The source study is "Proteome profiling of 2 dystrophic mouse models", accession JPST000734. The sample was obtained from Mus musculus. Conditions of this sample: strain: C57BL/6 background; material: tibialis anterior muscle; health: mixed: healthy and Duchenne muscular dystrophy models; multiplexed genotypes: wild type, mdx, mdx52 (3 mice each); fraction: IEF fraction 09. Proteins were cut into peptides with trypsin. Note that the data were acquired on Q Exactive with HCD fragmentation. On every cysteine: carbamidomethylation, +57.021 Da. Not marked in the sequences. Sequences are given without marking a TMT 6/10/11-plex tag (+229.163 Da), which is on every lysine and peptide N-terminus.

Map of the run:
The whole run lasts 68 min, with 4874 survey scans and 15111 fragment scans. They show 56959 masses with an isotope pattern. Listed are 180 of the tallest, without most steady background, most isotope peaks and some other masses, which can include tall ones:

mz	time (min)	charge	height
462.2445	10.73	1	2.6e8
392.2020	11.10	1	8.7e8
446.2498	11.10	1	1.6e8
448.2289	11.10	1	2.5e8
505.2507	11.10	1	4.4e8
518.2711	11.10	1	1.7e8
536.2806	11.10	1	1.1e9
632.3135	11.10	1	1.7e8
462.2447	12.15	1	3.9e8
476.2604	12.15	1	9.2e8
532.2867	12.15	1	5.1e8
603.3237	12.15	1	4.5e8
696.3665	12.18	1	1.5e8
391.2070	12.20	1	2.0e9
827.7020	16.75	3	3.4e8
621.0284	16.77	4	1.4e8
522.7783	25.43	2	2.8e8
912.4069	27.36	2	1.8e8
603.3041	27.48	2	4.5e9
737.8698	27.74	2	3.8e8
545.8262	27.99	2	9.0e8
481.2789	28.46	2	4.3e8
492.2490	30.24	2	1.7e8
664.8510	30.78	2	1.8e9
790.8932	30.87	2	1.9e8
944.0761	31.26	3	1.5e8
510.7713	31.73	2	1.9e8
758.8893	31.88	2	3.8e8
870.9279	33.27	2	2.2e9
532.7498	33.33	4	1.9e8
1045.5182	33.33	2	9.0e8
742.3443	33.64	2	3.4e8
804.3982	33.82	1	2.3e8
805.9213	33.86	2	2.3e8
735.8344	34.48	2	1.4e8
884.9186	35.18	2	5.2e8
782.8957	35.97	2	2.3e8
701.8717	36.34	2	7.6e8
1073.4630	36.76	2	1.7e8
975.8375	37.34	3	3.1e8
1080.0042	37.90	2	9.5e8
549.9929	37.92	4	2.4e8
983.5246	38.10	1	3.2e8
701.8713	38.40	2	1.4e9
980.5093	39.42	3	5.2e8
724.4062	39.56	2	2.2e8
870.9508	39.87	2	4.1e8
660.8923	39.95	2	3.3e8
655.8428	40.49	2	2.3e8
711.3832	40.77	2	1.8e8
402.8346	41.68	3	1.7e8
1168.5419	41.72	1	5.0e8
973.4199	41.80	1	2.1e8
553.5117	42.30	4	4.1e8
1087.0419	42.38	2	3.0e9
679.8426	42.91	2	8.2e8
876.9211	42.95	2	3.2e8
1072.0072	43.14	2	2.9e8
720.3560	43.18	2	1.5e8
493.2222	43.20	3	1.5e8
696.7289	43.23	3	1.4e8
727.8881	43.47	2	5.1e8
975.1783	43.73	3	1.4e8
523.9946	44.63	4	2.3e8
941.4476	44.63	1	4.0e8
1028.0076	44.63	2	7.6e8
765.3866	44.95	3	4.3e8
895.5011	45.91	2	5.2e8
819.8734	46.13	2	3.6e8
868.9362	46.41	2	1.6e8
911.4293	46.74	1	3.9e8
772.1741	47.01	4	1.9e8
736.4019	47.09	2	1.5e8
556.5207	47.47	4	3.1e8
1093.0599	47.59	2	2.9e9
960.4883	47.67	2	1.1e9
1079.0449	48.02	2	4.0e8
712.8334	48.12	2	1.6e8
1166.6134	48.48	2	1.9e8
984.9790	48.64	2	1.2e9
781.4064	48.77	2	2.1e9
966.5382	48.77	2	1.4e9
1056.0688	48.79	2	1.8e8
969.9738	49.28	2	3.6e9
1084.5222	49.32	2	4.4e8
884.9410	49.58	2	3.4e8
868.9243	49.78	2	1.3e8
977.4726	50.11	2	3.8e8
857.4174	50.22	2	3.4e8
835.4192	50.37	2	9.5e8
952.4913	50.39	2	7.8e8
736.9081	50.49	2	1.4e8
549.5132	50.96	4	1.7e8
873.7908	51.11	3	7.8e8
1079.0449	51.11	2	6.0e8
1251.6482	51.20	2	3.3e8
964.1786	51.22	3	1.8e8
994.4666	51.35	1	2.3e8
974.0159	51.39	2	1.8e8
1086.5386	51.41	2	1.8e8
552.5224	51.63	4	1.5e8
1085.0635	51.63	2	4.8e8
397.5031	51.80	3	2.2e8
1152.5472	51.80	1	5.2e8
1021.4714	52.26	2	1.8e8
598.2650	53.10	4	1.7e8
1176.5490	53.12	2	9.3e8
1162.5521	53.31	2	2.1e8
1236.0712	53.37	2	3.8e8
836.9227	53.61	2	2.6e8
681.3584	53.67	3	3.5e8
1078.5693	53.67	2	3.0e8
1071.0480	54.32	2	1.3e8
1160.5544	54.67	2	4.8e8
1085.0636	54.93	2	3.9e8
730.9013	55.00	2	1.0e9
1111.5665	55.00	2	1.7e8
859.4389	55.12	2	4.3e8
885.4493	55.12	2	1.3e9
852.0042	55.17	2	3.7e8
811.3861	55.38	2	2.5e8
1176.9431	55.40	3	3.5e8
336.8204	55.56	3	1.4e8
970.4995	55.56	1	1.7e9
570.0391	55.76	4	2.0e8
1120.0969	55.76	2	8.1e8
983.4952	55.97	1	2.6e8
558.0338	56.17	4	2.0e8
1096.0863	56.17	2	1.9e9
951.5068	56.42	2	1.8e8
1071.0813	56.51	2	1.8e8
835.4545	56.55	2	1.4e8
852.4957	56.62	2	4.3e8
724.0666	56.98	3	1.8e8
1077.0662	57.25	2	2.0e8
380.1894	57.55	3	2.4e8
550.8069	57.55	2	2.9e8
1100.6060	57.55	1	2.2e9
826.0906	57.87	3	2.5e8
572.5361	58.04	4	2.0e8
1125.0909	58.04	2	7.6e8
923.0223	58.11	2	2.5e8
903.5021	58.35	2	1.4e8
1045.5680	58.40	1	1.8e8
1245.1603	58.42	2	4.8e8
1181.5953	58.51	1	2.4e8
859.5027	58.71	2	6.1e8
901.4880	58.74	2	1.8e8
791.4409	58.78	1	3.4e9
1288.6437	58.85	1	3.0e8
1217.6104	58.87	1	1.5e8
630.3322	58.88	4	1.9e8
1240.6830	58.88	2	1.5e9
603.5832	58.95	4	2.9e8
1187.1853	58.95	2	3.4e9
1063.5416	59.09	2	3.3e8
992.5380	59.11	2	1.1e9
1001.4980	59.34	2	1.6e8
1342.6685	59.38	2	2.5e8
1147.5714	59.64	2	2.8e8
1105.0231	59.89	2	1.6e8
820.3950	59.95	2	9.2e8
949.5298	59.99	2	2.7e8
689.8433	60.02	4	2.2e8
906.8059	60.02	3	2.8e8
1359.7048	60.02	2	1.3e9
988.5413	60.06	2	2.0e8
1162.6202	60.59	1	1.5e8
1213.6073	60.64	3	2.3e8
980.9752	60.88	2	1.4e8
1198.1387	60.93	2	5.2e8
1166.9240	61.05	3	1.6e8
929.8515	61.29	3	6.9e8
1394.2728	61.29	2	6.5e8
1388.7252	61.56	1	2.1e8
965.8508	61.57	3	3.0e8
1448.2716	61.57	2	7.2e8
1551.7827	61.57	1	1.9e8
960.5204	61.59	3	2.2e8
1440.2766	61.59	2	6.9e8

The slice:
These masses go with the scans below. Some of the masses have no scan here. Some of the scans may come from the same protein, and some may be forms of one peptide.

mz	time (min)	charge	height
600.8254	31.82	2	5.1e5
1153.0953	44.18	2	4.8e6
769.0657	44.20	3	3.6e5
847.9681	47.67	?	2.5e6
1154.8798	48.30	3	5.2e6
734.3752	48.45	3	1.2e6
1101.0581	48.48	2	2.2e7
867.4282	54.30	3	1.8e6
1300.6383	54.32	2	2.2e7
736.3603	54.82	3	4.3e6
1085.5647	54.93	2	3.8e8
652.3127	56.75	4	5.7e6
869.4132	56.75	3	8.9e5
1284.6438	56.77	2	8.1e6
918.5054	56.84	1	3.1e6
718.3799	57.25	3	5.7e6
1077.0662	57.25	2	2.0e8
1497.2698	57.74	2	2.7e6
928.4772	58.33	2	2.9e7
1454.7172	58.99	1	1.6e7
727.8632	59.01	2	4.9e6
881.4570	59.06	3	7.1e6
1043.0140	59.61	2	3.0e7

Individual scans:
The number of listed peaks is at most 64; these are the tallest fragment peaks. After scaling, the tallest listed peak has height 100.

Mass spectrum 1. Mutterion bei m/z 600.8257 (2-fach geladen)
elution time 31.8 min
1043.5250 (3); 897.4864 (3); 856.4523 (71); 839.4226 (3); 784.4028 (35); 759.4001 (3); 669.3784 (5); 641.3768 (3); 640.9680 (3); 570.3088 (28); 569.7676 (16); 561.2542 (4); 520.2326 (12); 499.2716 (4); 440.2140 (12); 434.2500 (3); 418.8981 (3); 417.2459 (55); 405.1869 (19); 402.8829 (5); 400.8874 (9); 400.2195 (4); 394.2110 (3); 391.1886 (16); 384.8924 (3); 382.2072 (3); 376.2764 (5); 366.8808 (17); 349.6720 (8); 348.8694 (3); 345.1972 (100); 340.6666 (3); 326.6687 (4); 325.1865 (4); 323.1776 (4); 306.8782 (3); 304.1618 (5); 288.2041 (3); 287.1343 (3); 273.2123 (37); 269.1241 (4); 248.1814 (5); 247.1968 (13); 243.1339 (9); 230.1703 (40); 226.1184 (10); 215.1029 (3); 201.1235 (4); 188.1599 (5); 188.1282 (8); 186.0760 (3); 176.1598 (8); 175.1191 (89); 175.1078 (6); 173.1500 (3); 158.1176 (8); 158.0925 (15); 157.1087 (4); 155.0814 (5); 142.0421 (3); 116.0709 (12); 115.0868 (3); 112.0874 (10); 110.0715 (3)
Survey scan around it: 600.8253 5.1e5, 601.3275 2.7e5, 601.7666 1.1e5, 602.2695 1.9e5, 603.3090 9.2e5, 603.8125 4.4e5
Suggested sequence: DPGAVDLER
Match probability: 99%
From: MIF4G domain-containing protein (Mif4gd, Q3UBZ5)
Annotated peaks:
imm(R-NH3): 112.0874
int. PG: 155.0814
y1-H2O: 157.1087
y1-NH3: 158.0925
y1: 175.1191
int. VD: 215.1029
int. PGA: 226.1184
cleaved tag: 230.1703
int. LE: 243.1339
y2-NH3: 287.1343
y2: 304.1618
int. PGAV: 325.1865
b1: 345.1972
y3-NH3: 400.2195
y3: 417.2459
int. PGAVD: 440.2140
b3: 499.2716
b4: 570.3088
b5: 669.3784
y7: 759.4001
b6: 784.4028
y8-NH3: 839.4226
y8: 856.4523
b7: 897.4864

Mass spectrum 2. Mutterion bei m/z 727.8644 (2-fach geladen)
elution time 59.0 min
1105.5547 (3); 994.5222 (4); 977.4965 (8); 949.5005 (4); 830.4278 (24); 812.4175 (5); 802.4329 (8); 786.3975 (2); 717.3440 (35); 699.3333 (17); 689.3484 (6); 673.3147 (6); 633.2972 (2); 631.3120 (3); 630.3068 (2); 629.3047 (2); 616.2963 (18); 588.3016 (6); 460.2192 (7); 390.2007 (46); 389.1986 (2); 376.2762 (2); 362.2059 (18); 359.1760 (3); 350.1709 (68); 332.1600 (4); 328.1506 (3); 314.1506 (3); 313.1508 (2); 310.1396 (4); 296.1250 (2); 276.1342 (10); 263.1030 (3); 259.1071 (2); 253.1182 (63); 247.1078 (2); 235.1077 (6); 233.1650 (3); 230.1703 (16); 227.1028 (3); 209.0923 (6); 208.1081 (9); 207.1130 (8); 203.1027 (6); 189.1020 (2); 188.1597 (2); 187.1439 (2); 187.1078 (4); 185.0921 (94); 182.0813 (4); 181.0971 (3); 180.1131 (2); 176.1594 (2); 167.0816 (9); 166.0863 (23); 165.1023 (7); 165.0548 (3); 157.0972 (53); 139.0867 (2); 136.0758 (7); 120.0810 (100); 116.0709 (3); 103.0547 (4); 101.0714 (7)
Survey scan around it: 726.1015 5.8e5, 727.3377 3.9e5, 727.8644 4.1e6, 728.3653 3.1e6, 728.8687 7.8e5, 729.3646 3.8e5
Suggested sequence: CPETLFQPSF
Match probability: 99%
From: Actin, aortic smooth muscle (Acta2, P62737) (or a close relative)
Annotated peaks:
imm(Q): 101.0714
imm(F): 120.0810
int. PS-CO: 157.0972
y1: 166.0863
int. PS-H2O: 167.0816
int. PS: 185.0921
int. PE-H2O: 209.0923
int. PE: 227.1028
cleaved tag: 230.1703
y2-H2O: 235.1077
y2: 253.1182
int. FQ: 276.1342
int. PET-H2O: 310.1396
int. QPS: 313.1508
int. PET: 328.1506
y3-H2O: 332.1600
y3: 350.1709
a1: 362.2059
b1: 390.2007
y4-H2O: 460.2192
a3: 588.3016
b3: 616.2963
a4: 689.3484
b4-H2O: 699.3333
b4: 717.3440
a5: 802.4329
b5-H2O: 812.4175
b5: 830.4278
a6: 949.5005
b6: 977.4965
b7: 1105.5547

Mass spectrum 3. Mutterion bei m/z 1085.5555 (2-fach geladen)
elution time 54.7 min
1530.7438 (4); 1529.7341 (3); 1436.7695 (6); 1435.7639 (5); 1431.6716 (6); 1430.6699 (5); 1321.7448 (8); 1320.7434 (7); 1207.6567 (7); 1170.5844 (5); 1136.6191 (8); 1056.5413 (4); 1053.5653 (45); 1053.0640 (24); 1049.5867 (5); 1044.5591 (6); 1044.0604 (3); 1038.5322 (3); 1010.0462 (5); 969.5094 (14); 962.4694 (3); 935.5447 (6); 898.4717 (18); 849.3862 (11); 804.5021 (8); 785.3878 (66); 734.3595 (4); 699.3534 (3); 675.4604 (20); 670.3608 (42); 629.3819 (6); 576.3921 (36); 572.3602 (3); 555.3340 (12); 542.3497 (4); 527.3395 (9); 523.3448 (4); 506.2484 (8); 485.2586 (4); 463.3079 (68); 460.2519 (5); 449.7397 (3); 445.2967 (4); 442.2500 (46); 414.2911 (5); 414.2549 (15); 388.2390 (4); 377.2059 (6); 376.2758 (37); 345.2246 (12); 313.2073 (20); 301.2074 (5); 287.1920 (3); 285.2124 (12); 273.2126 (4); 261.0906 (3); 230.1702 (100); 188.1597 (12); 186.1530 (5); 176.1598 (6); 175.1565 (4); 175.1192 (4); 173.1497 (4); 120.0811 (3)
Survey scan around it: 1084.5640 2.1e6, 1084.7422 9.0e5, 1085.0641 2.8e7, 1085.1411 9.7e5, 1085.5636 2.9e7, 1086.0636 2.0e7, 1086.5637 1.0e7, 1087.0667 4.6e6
Suggested sequence: M[Oxidation]EIDDLASNMEVISK isolated at M+1
Match probability: 90%
From: Myosin-1 (Myh1, Q5SX40)
Annotated peaks:
cleaved tag: 230.1702
y1: 376.2758
b1: 377.2059
b2-CH4SO: 442.2500
y2-H2O: 445.2967
y2: 463.3079
b2: 506.2484
b3-CH4SO: 555.3340
y3: 576.3921
b4-CH4SO: 670.3608
y4: 675.4604
b4: 734.3595
b5-CH4SO: 785.3878
y5: 804.5021
b5: 849.3862
b6-CH4SO: 898.4717
y6: 935.5447
b6: 962.4694
b7-CH4SO: 969.5094
y7: 1049.5867
parent-CH4SO++: 1053.0640
parent-CH4SO++ 13C: 1053.5653
b8-CH4SO: 1056.5413
y8: 1136.6191
b9-CH4SO: 1170.5844
y9: 1207.6567
y10: 1320.7434
y10 13C: 1321.7448
b11-CH4SO: 1430.6699
b11-CH4SO 13C: 1431.6716
y11: 1435.7639
y11 13C: 1436.7695
b12-CH4SO: 1529.7341
b12-CH4SO 13C: 1530.7438

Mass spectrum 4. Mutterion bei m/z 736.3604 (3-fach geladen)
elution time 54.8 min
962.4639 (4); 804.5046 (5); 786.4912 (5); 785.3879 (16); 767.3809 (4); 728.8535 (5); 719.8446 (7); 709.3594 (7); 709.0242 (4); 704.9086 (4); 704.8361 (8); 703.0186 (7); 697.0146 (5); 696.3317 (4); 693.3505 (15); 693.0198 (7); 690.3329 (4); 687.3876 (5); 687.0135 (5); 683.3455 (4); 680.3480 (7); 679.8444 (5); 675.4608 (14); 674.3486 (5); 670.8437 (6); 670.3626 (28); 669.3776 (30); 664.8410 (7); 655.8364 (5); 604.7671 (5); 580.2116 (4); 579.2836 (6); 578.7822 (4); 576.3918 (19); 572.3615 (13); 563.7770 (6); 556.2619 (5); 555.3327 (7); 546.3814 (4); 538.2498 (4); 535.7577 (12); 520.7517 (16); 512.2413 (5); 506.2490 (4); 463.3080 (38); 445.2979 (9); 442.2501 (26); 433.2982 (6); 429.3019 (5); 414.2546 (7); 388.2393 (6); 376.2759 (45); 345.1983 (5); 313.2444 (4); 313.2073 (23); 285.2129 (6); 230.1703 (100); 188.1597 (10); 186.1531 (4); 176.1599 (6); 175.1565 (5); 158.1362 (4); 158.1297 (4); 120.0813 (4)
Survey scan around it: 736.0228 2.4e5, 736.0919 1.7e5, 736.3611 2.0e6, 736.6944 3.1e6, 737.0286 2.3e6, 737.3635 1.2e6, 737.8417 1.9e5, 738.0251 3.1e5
Suggested sequence: M[Oxidation]EIDDLASNMEVISK, carrying a calcium ion in place of two protons (+37.947 Da) at an undetermined site
Match probability: 90%
From: Myosin-1 (Myh1, Q5SX40)
Annotated peaks:
cleaved tag: 230.1703
y1: 376.2759
b2-CH4SO: 442.2501
y2-H2O: 445.2979
y2: 463.3080
b2: 506.2490
y7-NH3++: 535.7577
b3-CH4SO: 555.3327
y3: 576.3918
y8-H2O++: 578.7822
y8-H2O++ 13C: 579.2836
b4-CH4SO: 670.3626
y10-H2O++: 670.8437
y4: 675.4608
y10++: 679.8444
y10++ 13C: 680.3480
y11-NH3++: 728.8535
b5-CH4SO: 785.3879
b6: 962.4639

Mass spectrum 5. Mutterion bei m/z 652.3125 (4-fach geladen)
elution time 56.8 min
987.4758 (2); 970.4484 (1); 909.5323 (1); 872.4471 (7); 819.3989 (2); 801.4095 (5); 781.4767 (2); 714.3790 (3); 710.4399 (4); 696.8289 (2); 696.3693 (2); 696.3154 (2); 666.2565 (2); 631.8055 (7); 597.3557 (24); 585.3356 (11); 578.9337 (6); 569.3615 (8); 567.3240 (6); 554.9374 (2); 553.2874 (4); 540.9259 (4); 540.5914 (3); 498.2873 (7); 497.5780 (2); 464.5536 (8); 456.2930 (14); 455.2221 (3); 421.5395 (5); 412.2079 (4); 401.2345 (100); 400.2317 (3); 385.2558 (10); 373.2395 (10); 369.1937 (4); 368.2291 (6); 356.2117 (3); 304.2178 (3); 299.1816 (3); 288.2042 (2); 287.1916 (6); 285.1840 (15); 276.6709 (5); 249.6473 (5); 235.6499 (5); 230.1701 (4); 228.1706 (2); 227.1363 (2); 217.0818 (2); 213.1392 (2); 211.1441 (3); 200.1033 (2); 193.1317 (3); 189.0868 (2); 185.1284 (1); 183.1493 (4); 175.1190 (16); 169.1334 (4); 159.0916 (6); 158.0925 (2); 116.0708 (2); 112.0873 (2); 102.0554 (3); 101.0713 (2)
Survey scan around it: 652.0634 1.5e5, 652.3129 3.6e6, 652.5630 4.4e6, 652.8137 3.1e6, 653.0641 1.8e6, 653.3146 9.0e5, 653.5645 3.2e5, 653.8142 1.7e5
Suggested sequence: GNPVIAQWEEVEDASEEAPLR with a calcium ion in place of two protons (+37.947 Da); the site is not settled
Match probability: 90%
From: a variant or close relative of Sarcalumenin (Srl, Q7TQ48)
Annotated peaks:
imm(Q): 101.0713
imm(E): 102.0554
imm(R-NH3): 112.0873
y1-NH3: 158.0925
imm(W): 159.0916
y1: 175.1190
int. PL-CO: 183.1493
int. IA: 185.1284
int. SE-CO: 189.0868
y3++: 193.1317
int. AQ: 200.1033
int. PL: 211.1441
int. SE: 217.0818
cleaved tag: 230.1701
b1: 287.1916
y2: 288.2042
y3-NH3: 368.2291
a2: 373.2395
y3: 385.2558
b2: 401.2345
y4: 456.2930
b3: 498.2873
y5-H2O: 567.3240
a4: 569.3615
y5: 585.3356
b4: 597.3557
y6-H2O: 696.3693
b5: 710.4399
y6: 714.3790
b6: 781.4767
y7: 801.4095
y8: 872.4471
b7: 909.5323
y9-NH3: 970.4484
y9: 987.4758

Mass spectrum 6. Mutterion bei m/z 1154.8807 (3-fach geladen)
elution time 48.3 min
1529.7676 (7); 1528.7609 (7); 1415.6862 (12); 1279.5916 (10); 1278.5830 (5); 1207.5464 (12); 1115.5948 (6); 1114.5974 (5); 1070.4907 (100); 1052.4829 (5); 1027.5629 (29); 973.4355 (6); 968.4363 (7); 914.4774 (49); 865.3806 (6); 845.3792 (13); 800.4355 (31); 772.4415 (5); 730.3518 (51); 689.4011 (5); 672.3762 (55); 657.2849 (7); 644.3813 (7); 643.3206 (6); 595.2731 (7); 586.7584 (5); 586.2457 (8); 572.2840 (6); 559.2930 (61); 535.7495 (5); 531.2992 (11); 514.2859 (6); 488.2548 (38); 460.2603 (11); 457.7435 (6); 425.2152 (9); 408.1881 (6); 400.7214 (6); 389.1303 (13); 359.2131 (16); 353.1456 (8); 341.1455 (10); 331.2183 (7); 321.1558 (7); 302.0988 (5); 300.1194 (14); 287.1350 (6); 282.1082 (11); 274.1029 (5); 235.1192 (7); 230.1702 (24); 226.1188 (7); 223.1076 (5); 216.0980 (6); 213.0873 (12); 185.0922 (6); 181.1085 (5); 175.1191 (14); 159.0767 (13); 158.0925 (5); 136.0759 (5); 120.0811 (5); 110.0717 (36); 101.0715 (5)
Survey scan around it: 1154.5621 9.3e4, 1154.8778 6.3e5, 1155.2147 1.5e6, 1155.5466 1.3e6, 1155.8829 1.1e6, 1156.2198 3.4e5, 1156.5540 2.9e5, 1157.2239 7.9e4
Suggested sequence: EEALQNISADDLPDSASQAAHPQDSAFSYR
Match probability: 99%
From: GTPase-activating protein and VPS9 domain-containing protein 1 (Gapvd1, Q6PAR5)
Annotated peaks:
imm(Q): 101.0715
imm(H): 110.0717
imm(F): 120.0811
imm(Y): 136.0759
y1-NH3: 158.0925
int. SA: 159.0767
y1: 175.1191
int. PD-CO: 185.0922
int. PD: 213.0873
int. SQ: 216.0980
int. PQ: 226.1188
cleaved tag: 230.1702
int. HP: 235.1192
int. SAD: 274.1029
int. PDS-H2O: 282.1082
int. ASQ: 287.1350
int. PDS: 300.1194
int. ADD: 302.0988
y2-NH3: 321.1558
a1: 331.2183
int. PQD: 341.1455
b1: 359.2131
int. SADD: 389.1303
y3-NH3: 408.1881
y3: 425.2152
a2: 460.2603
b2: 488.2548
a3: 531.2992
y9++: 535.7495
b3: 559.2930
y4: 572.2840
int. PDSASQ: 586.2457
y10-H2O++: 595.2731
y5: 643.3206
a4: 644.3813
b4: 672.3762
y6: 730.3518
a5: 772.4415
b5: 800.4355
y7: 845.3792
b6: 914.4774
y8: 973.4355
b7: 1027.5629
y9-H2O: 1052.4829
y9: 1070.4907
b8: 1114.5974
b8 13C: 1115.5948
y10: 1207.5464
y11: 1278.5830
b11: 1415.6862
b12: 1528.7609
b12 13C: 1529.7676

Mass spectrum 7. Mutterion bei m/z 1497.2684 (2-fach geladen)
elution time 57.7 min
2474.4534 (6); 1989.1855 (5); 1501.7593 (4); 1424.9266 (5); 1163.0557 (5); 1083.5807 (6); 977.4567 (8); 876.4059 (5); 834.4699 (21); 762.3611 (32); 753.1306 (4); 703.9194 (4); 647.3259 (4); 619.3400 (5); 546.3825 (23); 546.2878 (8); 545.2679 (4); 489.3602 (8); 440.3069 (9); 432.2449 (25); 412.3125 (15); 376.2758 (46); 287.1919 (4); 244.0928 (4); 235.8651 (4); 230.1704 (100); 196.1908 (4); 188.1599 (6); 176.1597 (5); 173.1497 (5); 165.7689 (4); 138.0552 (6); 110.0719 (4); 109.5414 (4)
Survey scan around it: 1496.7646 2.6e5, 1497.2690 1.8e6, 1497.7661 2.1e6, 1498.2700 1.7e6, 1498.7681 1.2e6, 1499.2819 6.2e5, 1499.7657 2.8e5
Suggested sequence: W[Oxidation]NTDNTLGTEIAIEDQICQGLK
Match probability: 40%
Other contenders: something unlisted (prob. 60%)
From: Non-selective voltage-gated ion channel VDAC2 (Vdac2, Q60930), if the peptide is right
Annotated peaks:
cleaved tag: 230.1704
int. DQ: 244.0928
y1: 376.2758
b1: 432.2449
y2: 489.3602
b2: 546.2878
y3: 546.3825
a3: 619.3400
b4: 762.3611
y5: 834.4699
b5: 876.4059
b6: 977.4567

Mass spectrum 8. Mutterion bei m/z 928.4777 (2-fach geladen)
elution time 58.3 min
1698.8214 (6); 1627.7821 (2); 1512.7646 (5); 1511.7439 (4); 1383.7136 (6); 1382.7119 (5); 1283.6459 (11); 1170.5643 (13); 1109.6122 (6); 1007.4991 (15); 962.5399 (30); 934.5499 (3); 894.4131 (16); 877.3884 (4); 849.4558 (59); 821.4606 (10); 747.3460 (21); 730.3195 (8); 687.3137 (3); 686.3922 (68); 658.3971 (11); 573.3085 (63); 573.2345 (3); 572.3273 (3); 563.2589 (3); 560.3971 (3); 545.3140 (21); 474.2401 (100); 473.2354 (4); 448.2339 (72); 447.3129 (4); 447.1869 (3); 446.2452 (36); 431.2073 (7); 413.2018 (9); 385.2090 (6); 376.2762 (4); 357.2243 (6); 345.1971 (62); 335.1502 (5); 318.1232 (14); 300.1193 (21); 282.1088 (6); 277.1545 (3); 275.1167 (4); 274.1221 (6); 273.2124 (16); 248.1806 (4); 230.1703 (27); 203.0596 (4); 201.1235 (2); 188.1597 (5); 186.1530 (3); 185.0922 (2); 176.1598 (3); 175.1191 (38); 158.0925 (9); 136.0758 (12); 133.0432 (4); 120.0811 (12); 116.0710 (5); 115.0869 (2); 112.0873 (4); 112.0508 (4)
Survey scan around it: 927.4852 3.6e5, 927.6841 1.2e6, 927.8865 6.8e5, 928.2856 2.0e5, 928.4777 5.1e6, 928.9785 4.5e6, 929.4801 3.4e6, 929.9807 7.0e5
Suggested sequence: DEVLYLFPSDLCR
Match probability: 99%
From: Lysosome membrane protein 2 (Scarb2, O35114)
Annotated peaks:
imm(R-NH3): 112.0873
imm(F): 120.0811
imm(C(cam)): 133.0432
imm(Y): 136.0758
y1-NH3: 158.0925
y1: 175.1191
int. PS: 185.0922
cleaved tag: 230.1703
int. LC: 274.1221
int. LY: 277.1545
int. PSD-H2O: 282.1088
int. PSD: 300.1193
y2-NH3: 318.1232
y2: 335.1502
b1: 345.1971
int. PSDL: 413.2018
y3-NH3: 431.2073
a2: 446.2452
int. FPSD: 447.1869
y3: 448.2339
b2: 474.2401
a3: 545.3140
y4: 563.2589
int. PSDLC: 573.2345
b3: 573.3085
a4: 658.3971
b4: 686.3922
y6-NH3: 730.3195
y6: 747.3460
a5: 821.4606
b5: 849.4558
y7-NH3: 877.3884
y7: 894.4131
a6: 934.5499
b6: 962.5399
y8: 1007.4991
b7: 1109.6122
y9: 1170.5643
y10: 1283.6459
y11: 1382.7119
y11 13C: 1383.7136
y12: 1511.7439

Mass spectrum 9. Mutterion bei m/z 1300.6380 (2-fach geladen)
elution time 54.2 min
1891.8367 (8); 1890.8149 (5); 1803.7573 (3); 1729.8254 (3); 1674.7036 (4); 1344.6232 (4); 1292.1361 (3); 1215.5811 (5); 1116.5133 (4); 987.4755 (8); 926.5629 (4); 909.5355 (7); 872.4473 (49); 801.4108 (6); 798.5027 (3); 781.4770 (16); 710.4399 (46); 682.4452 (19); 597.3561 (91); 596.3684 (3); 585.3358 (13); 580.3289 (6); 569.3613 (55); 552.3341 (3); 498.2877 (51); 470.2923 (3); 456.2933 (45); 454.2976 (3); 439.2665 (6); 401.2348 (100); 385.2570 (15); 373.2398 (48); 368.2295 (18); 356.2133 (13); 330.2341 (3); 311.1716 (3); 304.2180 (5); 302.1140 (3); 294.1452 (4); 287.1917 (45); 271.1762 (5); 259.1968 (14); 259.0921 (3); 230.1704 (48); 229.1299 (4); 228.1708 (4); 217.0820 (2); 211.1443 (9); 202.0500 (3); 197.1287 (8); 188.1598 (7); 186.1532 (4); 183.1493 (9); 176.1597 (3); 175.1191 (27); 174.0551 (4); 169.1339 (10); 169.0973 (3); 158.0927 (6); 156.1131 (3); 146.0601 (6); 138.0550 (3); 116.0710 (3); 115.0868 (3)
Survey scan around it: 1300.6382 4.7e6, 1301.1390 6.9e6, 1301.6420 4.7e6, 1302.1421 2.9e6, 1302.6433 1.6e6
Relative to scan 5, this peptide measures about 5.96 Da lighter. Shared peaks include scan 5's b7, y1, y3, y4, y5, y7, y8 and y9.
Suggested sequence: GNPVIAQW[Dioxidation]EEVEDASEEAPLR
Match probability: 90%
From: a variant or close relative of Sarcalumenin (Srl, Q7TQ48)
Annotated peaks:
y1-NH3: 158.0927
int. AP: 169.0973
int. PV-CO: 169.1339
y1: 175.1191
int. PL-CO: 183.1493
int. PV: 197.1287
int. PL: 211.1443
int. SE: 217.0820
cleaved tag: 230.1704
int. EE: 259.0921
a1: 259.1968
y2-NH3: 271.1762
b1: 287.1917
int. NPV: 311.1716
y3-NH3: 368.2295
a2: 373.2398
y3: 385.2570
b2: 401.2348
y4-NH3: 439.2665
y4: 456.2933
a3: 470.2923
b3: 498.2877
a4: 569.3613
b4-NH3: 580.3289
y5: 585.3358
b4: 597.3561
a5: 682.4452
b5: 710.4399
b6: 781.4770
y7: 801.4108
y8: 872.4473
b7: 909.5355
y9: 987.4755
y10: 1116.5133
y11: 1215.5811
parent-NH3++: 1292.1361
y12: 1344.6232
y14-NH3: 1674.7036

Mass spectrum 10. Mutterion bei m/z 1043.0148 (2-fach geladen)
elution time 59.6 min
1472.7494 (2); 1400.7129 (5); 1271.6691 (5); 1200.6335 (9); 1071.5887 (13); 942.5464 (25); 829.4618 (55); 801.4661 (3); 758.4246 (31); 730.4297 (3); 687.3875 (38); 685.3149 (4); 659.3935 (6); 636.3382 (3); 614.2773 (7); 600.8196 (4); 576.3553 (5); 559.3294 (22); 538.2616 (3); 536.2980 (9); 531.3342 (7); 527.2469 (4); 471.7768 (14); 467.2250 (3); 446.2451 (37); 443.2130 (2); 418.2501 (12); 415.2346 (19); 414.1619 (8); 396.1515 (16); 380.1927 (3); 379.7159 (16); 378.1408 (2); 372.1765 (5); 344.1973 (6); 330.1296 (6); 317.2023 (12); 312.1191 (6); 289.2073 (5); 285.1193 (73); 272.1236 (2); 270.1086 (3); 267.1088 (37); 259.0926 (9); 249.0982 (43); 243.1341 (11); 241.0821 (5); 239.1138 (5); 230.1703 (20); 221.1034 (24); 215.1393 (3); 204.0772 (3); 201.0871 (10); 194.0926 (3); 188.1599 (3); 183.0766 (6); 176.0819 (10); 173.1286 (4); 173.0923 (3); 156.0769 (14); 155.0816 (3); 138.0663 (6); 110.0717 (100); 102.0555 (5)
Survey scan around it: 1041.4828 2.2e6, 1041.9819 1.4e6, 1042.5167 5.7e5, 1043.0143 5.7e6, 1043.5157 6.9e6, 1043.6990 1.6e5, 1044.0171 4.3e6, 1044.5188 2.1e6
Suggested sequence: SELQAALEEAEASLEHE
Match probability: 99%
From: Myosin-1 (Myh1, Q5SX40)
Annotated peaks:
imm(E): 102.0555
imm(H): 110.0717
int. EA-CO: 173.0923
int. EA-H2O: 183.0766
int. EA: 201.0871
int. EL-CO: 215.1393
cleaved tag: 230.1703
int. EE-H2O: 241.0821
int. EL: 243.1341
int. EE: 259.0926
y2-H2O: 267.1088
int. AEA: 272.1236
y2: 285.1193
a1: 289.2073
int. EEA-H2O: 312.1191
b1: 317.2023
int. EEA: 330.1296
int. LEE: 372.1765
int. LEH: 380.1927
y3-H2O: 396.1515
y3: 414.1619
a2: 418.2501
int. ALEE: 443.2130
b2: 446.2451
int. SLEH: 467.2250
y4: 527.2469
a3: 531.3342
b3: 559.3294
y5: 614.2773
a4: 659.3935
y6: 685.3149
b4: 687.3875
a5: 730.4297
b5: 758.4246
a6: 801.4661
b6: 829.4618
b7: 942.5464
b8: 1071.5887
b9: 1200.6335
b10: 1271.6691
b11: 1400.7129

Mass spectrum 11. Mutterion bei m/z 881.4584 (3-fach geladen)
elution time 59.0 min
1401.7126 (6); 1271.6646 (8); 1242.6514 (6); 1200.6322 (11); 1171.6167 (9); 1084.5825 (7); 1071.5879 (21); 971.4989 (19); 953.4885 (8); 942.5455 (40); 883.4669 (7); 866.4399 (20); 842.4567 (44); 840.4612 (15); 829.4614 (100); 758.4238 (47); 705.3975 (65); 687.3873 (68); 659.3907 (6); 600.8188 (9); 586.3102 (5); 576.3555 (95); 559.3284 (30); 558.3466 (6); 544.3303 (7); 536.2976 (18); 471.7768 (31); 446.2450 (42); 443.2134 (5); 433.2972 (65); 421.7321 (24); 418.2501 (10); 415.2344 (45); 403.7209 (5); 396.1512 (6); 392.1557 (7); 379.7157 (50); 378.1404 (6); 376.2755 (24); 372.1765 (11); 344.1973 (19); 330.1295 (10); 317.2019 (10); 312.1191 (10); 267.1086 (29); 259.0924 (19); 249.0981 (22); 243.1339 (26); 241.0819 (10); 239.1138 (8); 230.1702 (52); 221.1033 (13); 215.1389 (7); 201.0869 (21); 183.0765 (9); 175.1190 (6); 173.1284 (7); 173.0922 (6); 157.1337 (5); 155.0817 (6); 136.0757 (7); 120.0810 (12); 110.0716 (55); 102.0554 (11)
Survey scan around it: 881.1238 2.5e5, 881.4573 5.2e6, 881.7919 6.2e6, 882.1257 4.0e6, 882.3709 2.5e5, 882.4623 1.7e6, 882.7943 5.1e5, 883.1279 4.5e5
Against scan 10, this peptide measures about 557.34 Da heavier. The peaks in common include scan 10's b3, b4, b5, b6, b7, b8, b9 and b10. Shifted by that mass: scan 10's y2 to 842.4567 (y5 here), y3 to 971.4989 (y6 here), y4 to 1084.5825 (y7 here), y5 to 1171.6167 (y8 here), y6 to 1242.6514 (y9 here).
Suggested sequence: SELQAALEEAEASLEHEE[Methyl]GK
Match probability: 90%
From: Myosin-1 (Myh1, Q5SX40)
Annotated peaks:
imm(E): 102.0554
imm(H): 110.0716
int. EA-CO: 173.0922
int. EA-H2O: 183.0765
int. EA: 201.0869
int. EL-CO: 215.1389
cleaved tag: 230.1702
int. EH-CO: 239.1138
int. EE-H2O: 241.0819
int. EL: 243.1339
int. EH-H2O: 249.0981
int. EE: 259.0924
int. EH: 267.1086
int. EEA-H2O: 312.1191
b1: 317.2019
int. EEA: 330.1295
y4-H2O++: 344.1973
int. LEE: 372.1765
y1: 376.2755
int. EHE-H2O: 378.1404
int. EHE: 396.1512
a2: 418.2501
y5++: 421.7321
y2: 433.2972
int. ALEE: 443.2134
b2: 446.2450
y3-H2O: 558.3466
b3: 559.3284
y3: 576.3555
y8++: 586.3102
a4: 659.3907
b4: 687.3873
y4: 705.3975
b5: 758.4238
b6: 829.4614
y5: 842.4567
b7: 942.5455
y6-H2O: 953.4885
y6: 971.4989
b8: 1071.5879
y7: 1084.5825
y8: 1171.6167
b9: 1200.6322
y9: 1242.6514
b10: 1271.6646

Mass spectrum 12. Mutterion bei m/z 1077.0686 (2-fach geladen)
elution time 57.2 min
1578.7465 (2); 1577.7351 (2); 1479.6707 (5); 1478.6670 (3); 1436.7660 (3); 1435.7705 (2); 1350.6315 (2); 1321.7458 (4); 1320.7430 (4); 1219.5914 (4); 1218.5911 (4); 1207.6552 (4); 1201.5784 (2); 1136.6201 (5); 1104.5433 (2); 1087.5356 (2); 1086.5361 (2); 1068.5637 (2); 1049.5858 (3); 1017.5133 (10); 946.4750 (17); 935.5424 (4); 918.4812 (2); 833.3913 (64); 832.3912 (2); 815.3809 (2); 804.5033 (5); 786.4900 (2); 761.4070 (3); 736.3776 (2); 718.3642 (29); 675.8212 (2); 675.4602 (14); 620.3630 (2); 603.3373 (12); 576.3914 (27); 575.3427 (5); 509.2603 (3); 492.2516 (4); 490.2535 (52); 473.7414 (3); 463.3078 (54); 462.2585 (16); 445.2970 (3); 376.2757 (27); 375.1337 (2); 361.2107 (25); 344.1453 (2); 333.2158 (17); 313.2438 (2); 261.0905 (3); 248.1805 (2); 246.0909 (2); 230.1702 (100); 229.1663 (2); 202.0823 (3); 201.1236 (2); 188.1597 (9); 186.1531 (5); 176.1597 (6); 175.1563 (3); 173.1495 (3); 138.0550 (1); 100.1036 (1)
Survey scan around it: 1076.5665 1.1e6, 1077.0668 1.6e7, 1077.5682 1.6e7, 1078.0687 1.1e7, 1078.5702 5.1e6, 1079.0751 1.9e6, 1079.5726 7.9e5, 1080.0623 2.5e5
Against scan 4, the neutral mass is about 53.94 Da lighter. Shared peaks include that scan's y1, y2, y3 and y4.
Suggested sequence: MEIDDLASNMEVISK
Match probability: 99%
From: Myosin-1 (Myh1, Q5SX40)
Annotated peaks:
int. IS: 201.1236
int. SN: 202.0823
cleaved tag: 230.1702
int. NM: 246.0909
int. ME: 261.0905
a1: 333.2158
int. IDD: 344.1453
b1: 361.2107
int. NME: 375.1337
y1: 376.2757
y2-H2O: 445.2970
a2: 462.2585
y2: 463.3078
b2: 490.2535
a3: 575.3427
y3: 576.3914
b3: 603.3373
y4: 675.4602
b4: 718.3642
y5-H2O: 786.4900
y5: 804.5033
b5-H2O: 815.3809
b5: 833.3913
a6: 918.4812
y6: 935.5424
b6: 946.4750
b7: 1017.5133
y7: 1049.5858
b8-H2O: 1086.5361
b8-H2O 13C: 1087.5356
b8: 1104.5433
y8: 1136.6201
y9: 1207.6552
b9: 1218.5911
b9 13C: 1219.5914
y10: 1320.7430
y10 13C: 1321.7458
y11: 1435.7705
y11 13C: 1436.7660
b11: 1478.6670
b11 13C: 1479.6707
b12: 1577.7351
b12 13C: 1578.7465

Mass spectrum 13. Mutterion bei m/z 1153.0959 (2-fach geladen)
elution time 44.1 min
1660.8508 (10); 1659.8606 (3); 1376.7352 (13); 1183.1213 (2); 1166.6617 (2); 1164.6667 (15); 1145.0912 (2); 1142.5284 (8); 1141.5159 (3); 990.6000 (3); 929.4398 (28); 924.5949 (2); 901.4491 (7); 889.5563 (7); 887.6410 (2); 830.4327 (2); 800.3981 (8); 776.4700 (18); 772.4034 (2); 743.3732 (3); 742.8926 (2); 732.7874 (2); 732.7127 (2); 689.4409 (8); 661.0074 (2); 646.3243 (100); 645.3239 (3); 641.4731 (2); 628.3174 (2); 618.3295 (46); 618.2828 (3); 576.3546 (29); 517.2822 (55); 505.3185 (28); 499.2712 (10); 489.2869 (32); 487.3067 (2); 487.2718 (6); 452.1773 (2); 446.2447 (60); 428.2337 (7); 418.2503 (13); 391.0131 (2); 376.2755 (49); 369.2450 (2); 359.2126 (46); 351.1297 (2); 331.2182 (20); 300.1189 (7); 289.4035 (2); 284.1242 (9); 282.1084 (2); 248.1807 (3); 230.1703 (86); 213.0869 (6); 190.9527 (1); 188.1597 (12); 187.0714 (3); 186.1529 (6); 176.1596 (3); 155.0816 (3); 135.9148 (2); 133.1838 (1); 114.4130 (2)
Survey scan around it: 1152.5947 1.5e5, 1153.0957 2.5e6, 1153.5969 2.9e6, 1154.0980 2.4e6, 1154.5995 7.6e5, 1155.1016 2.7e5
Suggested sequence: ESAEPGEPDSSTLSLAEK
Match probability: 99%
From: Supervillin (Svil, Q8K4L3)
Annotated peaks:
int. PG: 155.0816
int. GE: 187.0714
int. PD: 213.0869
cleaved tag: 230.1703
int. PDS-H2O: 282.1084
int. EPG: 284.1242
int. PDS: 300.1189
a1: 331.2182
b1: 359.2126
y1: 376.2755
a2: 418.2503
b2-H2O: 428.2337
b2: 446.2447
y2-H2O: 487.3067
a3: 489.2869
b3-H2O: 499.2712
y2: 505.3185
b3: 517.2822
y3: 576.3546
a4: 618.3295
b4-H2O: 628.3174
b4: 646.3243
y4: 689.4409
b5: 743.3732
a6: 772.4034
y5: 776.4700
b6: 800.3981
y14++: 830.4327
y6: 889.5563
a7: 901.4491
b7: 929.4398
y7: 990.6000
b9: 1141.5159
y9: 1164.6667
y11: 1376.7352
y14: 1659.8606

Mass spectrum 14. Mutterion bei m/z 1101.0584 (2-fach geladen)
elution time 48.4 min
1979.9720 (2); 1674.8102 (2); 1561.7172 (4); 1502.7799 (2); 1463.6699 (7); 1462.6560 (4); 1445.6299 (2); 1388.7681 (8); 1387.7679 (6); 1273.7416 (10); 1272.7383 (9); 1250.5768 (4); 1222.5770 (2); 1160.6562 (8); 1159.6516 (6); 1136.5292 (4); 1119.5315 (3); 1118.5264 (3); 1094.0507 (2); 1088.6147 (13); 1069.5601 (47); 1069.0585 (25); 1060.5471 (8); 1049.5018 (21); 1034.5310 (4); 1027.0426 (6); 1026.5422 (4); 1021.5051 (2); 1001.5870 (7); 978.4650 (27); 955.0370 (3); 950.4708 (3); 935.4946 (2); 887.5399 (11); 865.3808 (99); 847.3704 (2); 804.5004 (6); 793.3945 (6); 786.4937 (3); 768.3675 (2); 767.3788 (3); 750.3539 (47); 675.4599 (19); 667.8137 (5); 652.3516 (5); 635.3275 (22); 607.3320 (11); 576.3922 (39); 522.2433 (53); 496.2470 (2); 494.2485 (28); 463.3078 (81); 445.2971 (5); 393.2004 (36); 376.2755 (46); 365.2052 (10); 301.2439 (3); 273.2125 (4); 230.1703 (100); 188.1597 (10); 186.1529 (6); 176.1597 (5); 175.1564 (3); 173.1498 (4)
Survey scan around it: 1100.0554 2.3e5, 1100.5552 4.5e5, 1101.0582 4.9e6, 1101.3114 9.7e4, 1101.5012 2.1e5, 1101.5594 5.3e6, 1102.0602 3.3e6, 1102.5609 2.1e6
Compared with scan 4, this peptide measures about 5.96 Da lighter. Shared peaks include scan 4's y1, y2, y3 and y4.
Suggested sequence: M[Dioxidation]EIDDLASNM[Oxidation]EVISK
Match probability: 90%
From: Myosin-1 (Myh1, Q5SX40)
Annotated peaks:
cleaved tag: 230.1703
a1: 365.2052
y1: 376.2755
b1: 393.2004
y2-H2O: 445.2971
y2: 463.3078
a2: 494.2485
b2: 522.2433
y3: 576.3922
a3: 607.3320
b3: 635.3275
y4: 675.4599
b4: 750.3539
y5-H2O: 786.4937
y5: 804.5004
b5-H2O: 847.3704
b5: 865.3808
y6-CH4SO: 887.5399
a6: 950.4708
b6: 978.4650
y7-CH4SO: 1001.5870
a7: 1021.5051
b7: 1049.5018
parent-CH4SO++: 1069.0585
parent-CH4SO++ 13C: 1069.5601
y8-CH4SO: 1088.6147
b8-H2O: 1118.5264
b8-H2O 13C: 1119.5315
b8: 1136.5292
y9-CH4SO: 1159.6516
y9-CH4SO 13C: 1160.6562
a9: 1222.5770
b9: 1250.5768
y10-CH4SO: 1272.7383
y10-CH4SO 13C: 1273.7416
y11-CH4SO: 1387.7679
y11-CH4SO 13C: 1388.7681
b11-CH4SO: 1462.6560
b11-CH4SO 13C: 1463.6699
y12-CH4SO: 1502.7799
b12-CH4SO: 1561.7172
b13-CH4SO: 1674.8102

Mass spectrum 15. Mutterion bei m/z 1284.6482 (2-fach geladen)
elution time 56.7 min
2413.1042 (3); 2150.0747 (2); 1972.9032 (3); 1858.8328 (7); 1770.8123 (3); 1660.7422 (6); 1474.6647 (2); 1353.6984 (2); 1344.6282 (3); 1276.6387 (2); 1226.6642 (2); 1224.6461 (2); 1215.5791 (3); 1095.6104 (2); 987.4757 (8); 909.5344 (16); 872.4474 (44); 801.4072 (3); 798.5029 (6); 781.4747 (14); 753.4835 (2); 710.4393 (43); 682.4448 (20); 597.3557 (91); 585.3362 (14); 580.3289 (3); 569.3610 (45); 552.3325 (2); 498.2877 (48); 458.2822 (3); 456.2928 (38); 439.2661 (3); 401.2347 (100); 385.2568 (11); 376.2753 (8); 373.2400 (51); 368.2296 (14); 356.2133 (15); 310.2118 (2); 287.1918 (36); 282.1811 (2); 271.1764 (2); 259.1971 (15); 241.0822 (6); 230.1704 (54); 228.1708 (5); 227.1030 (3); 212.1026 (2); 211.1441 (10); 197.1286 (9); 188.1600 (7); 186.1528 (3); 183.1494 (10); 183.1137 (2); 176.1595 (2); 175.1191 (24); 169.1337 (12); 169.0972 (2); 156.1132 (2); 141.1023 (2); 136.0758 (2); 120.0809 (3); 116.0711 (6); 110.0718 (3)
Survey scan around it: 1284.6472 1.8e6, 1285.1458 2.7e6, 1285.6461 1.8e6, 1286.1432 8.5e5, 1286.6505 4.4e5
Relative to scan 9, the neutral mass is about 31.98 Da lighter. Shared peaks include that scan's y3, y4, y5, y7, y8, y9, y11 and y12.
Suggested sequence: GNPVIAQWEEVEDASEEAPLR
Match probability: 99%
From: a variant or close relative of Sarcalumenin (Srl, Q7TQ48)
Annotated peaks:
int. AP-CO: 141.1023
int. AP: 169.0972
int. PV-CO: 169.1337
y1: 175.1191
int. PL-CO: 183.1494
int. PV: 197.1286
int. PL: 211.1441
int. NP: 212.1026
cleaved tag: 230.1704
a1: 259.1971
y2-NH3: 271.1764
int. APL: 282.1811
b1: 287.1918
int. PVI: 310.2118
y3-NH3: 368.2296
a2: 373.2400
y3: 385.2568
b2: 401.2347
y4-NH3: 439.2661
y4: 456.2928
b3: 498.2877
a4: 569.3610
b4-NH3: 580.3289
y5: 585.3362
b4: 597.3557
a5: 682.4448
b5: 710.4393
a6: 753.4835
b6: 781.4747
y7: 801.4072
y8: 872.4474
b7: 909.5344
y9: 987.4757
b8: 1095.6104
y11: 1215.5791
b9: 1224.6461
y12: 1344.6282
b10: 1353.6984
y16: 1858.8328

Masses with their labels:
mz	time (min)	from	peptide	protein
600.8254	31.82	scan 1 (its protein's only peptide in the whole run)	DPGAVDLER	Mif4gd (rests on one peptide)
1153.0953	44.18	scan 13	ESAEPGEPDSSTLSLAEK	Svil
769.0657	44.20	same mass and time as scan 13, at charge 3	ESAEPGEPDSSTLSLAEK	Svil
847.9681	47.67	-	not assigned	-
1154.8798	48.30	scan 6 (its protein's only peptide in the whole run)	EEALQNISADDLPDSASQAAHPQDSAFSYR	Gapvd1 (rests on one peptide)
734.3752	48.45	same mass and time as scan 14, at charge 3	M[Dioxidation]EIDDLASNM[Oxidation]EVISK	Myh1
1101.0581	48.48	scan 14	M[Dioxidation]EIDDLASNM[Oxidation]EVISK	Myh1
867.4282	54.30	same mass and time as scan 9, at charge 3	GNPVIAQW[Dioxidation]EEVEDASEEAPLR	a variant or close relative of Srl
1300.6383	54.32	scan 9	GNPVIAQW[Dioxidation]EEVEDASEEAPLR	a variant or close relative of Srl
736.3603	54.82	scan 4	M[Oxidation]EIDDLASNMEVISK, carrying a calcium ion in place of two protons (+37.947 Da) at an undetermined site	Myh1
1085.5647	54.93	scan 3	M[Oxidation]EIDDLASNMEVISK isolated at M+1	Myh1
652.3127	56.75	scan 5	GNPVIAQWEEVEDASEEAPLR, carrying a calcium ion in place of two protons (+37.947 Da) at an undetermined site	a variant or close relative of Srl
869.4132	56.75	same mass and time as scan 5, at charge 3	GNPVIAQWEEVEDASEEAPLR + a calcium ion in place of two protons (+37.947 Da) (site open)	a variant or close relative of Srl
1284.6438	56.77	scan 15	GNPVIAQWEEVEDASEEAPLR	a variant or close relative of Srl
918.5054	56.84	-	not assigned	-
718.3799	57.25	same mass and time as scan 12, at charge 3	MEIDDLASNMEVISK	Myh1
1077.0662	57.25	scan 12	MEIDDLASNMEVISK	Myh1
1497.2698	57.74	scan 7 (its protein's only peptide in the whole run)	W[Oxidation]NTDNTLGTEIAIEDQICQGLK (only a guess)	Vdac2, if the peptide is right (rests on one peptide)
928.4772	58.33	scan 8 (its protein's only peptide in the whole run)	DEVLYLFPSDLCR	Scarb2 (rests on one peptide)
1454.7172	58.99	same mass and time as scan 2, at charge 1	CPETLFQPSF	Acta2 (or a close relative)
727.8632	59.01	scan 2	CPETLFQPSF	Acta2 (or a close relative)
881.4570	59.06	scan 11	SELQAALEEAEASLEHEE[Methyl]GK	Myh1
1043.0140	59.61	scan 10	SELQAALEEAEASLEHE	Myh1

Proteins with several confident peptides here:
- Scans 3, 4, 10, 11, 12 and 14: 3 peptides of Myosin-1 (Myh1, Q5SX40). These scans cover residues 1233-1247 and 1545-1564 of its 1942 residues.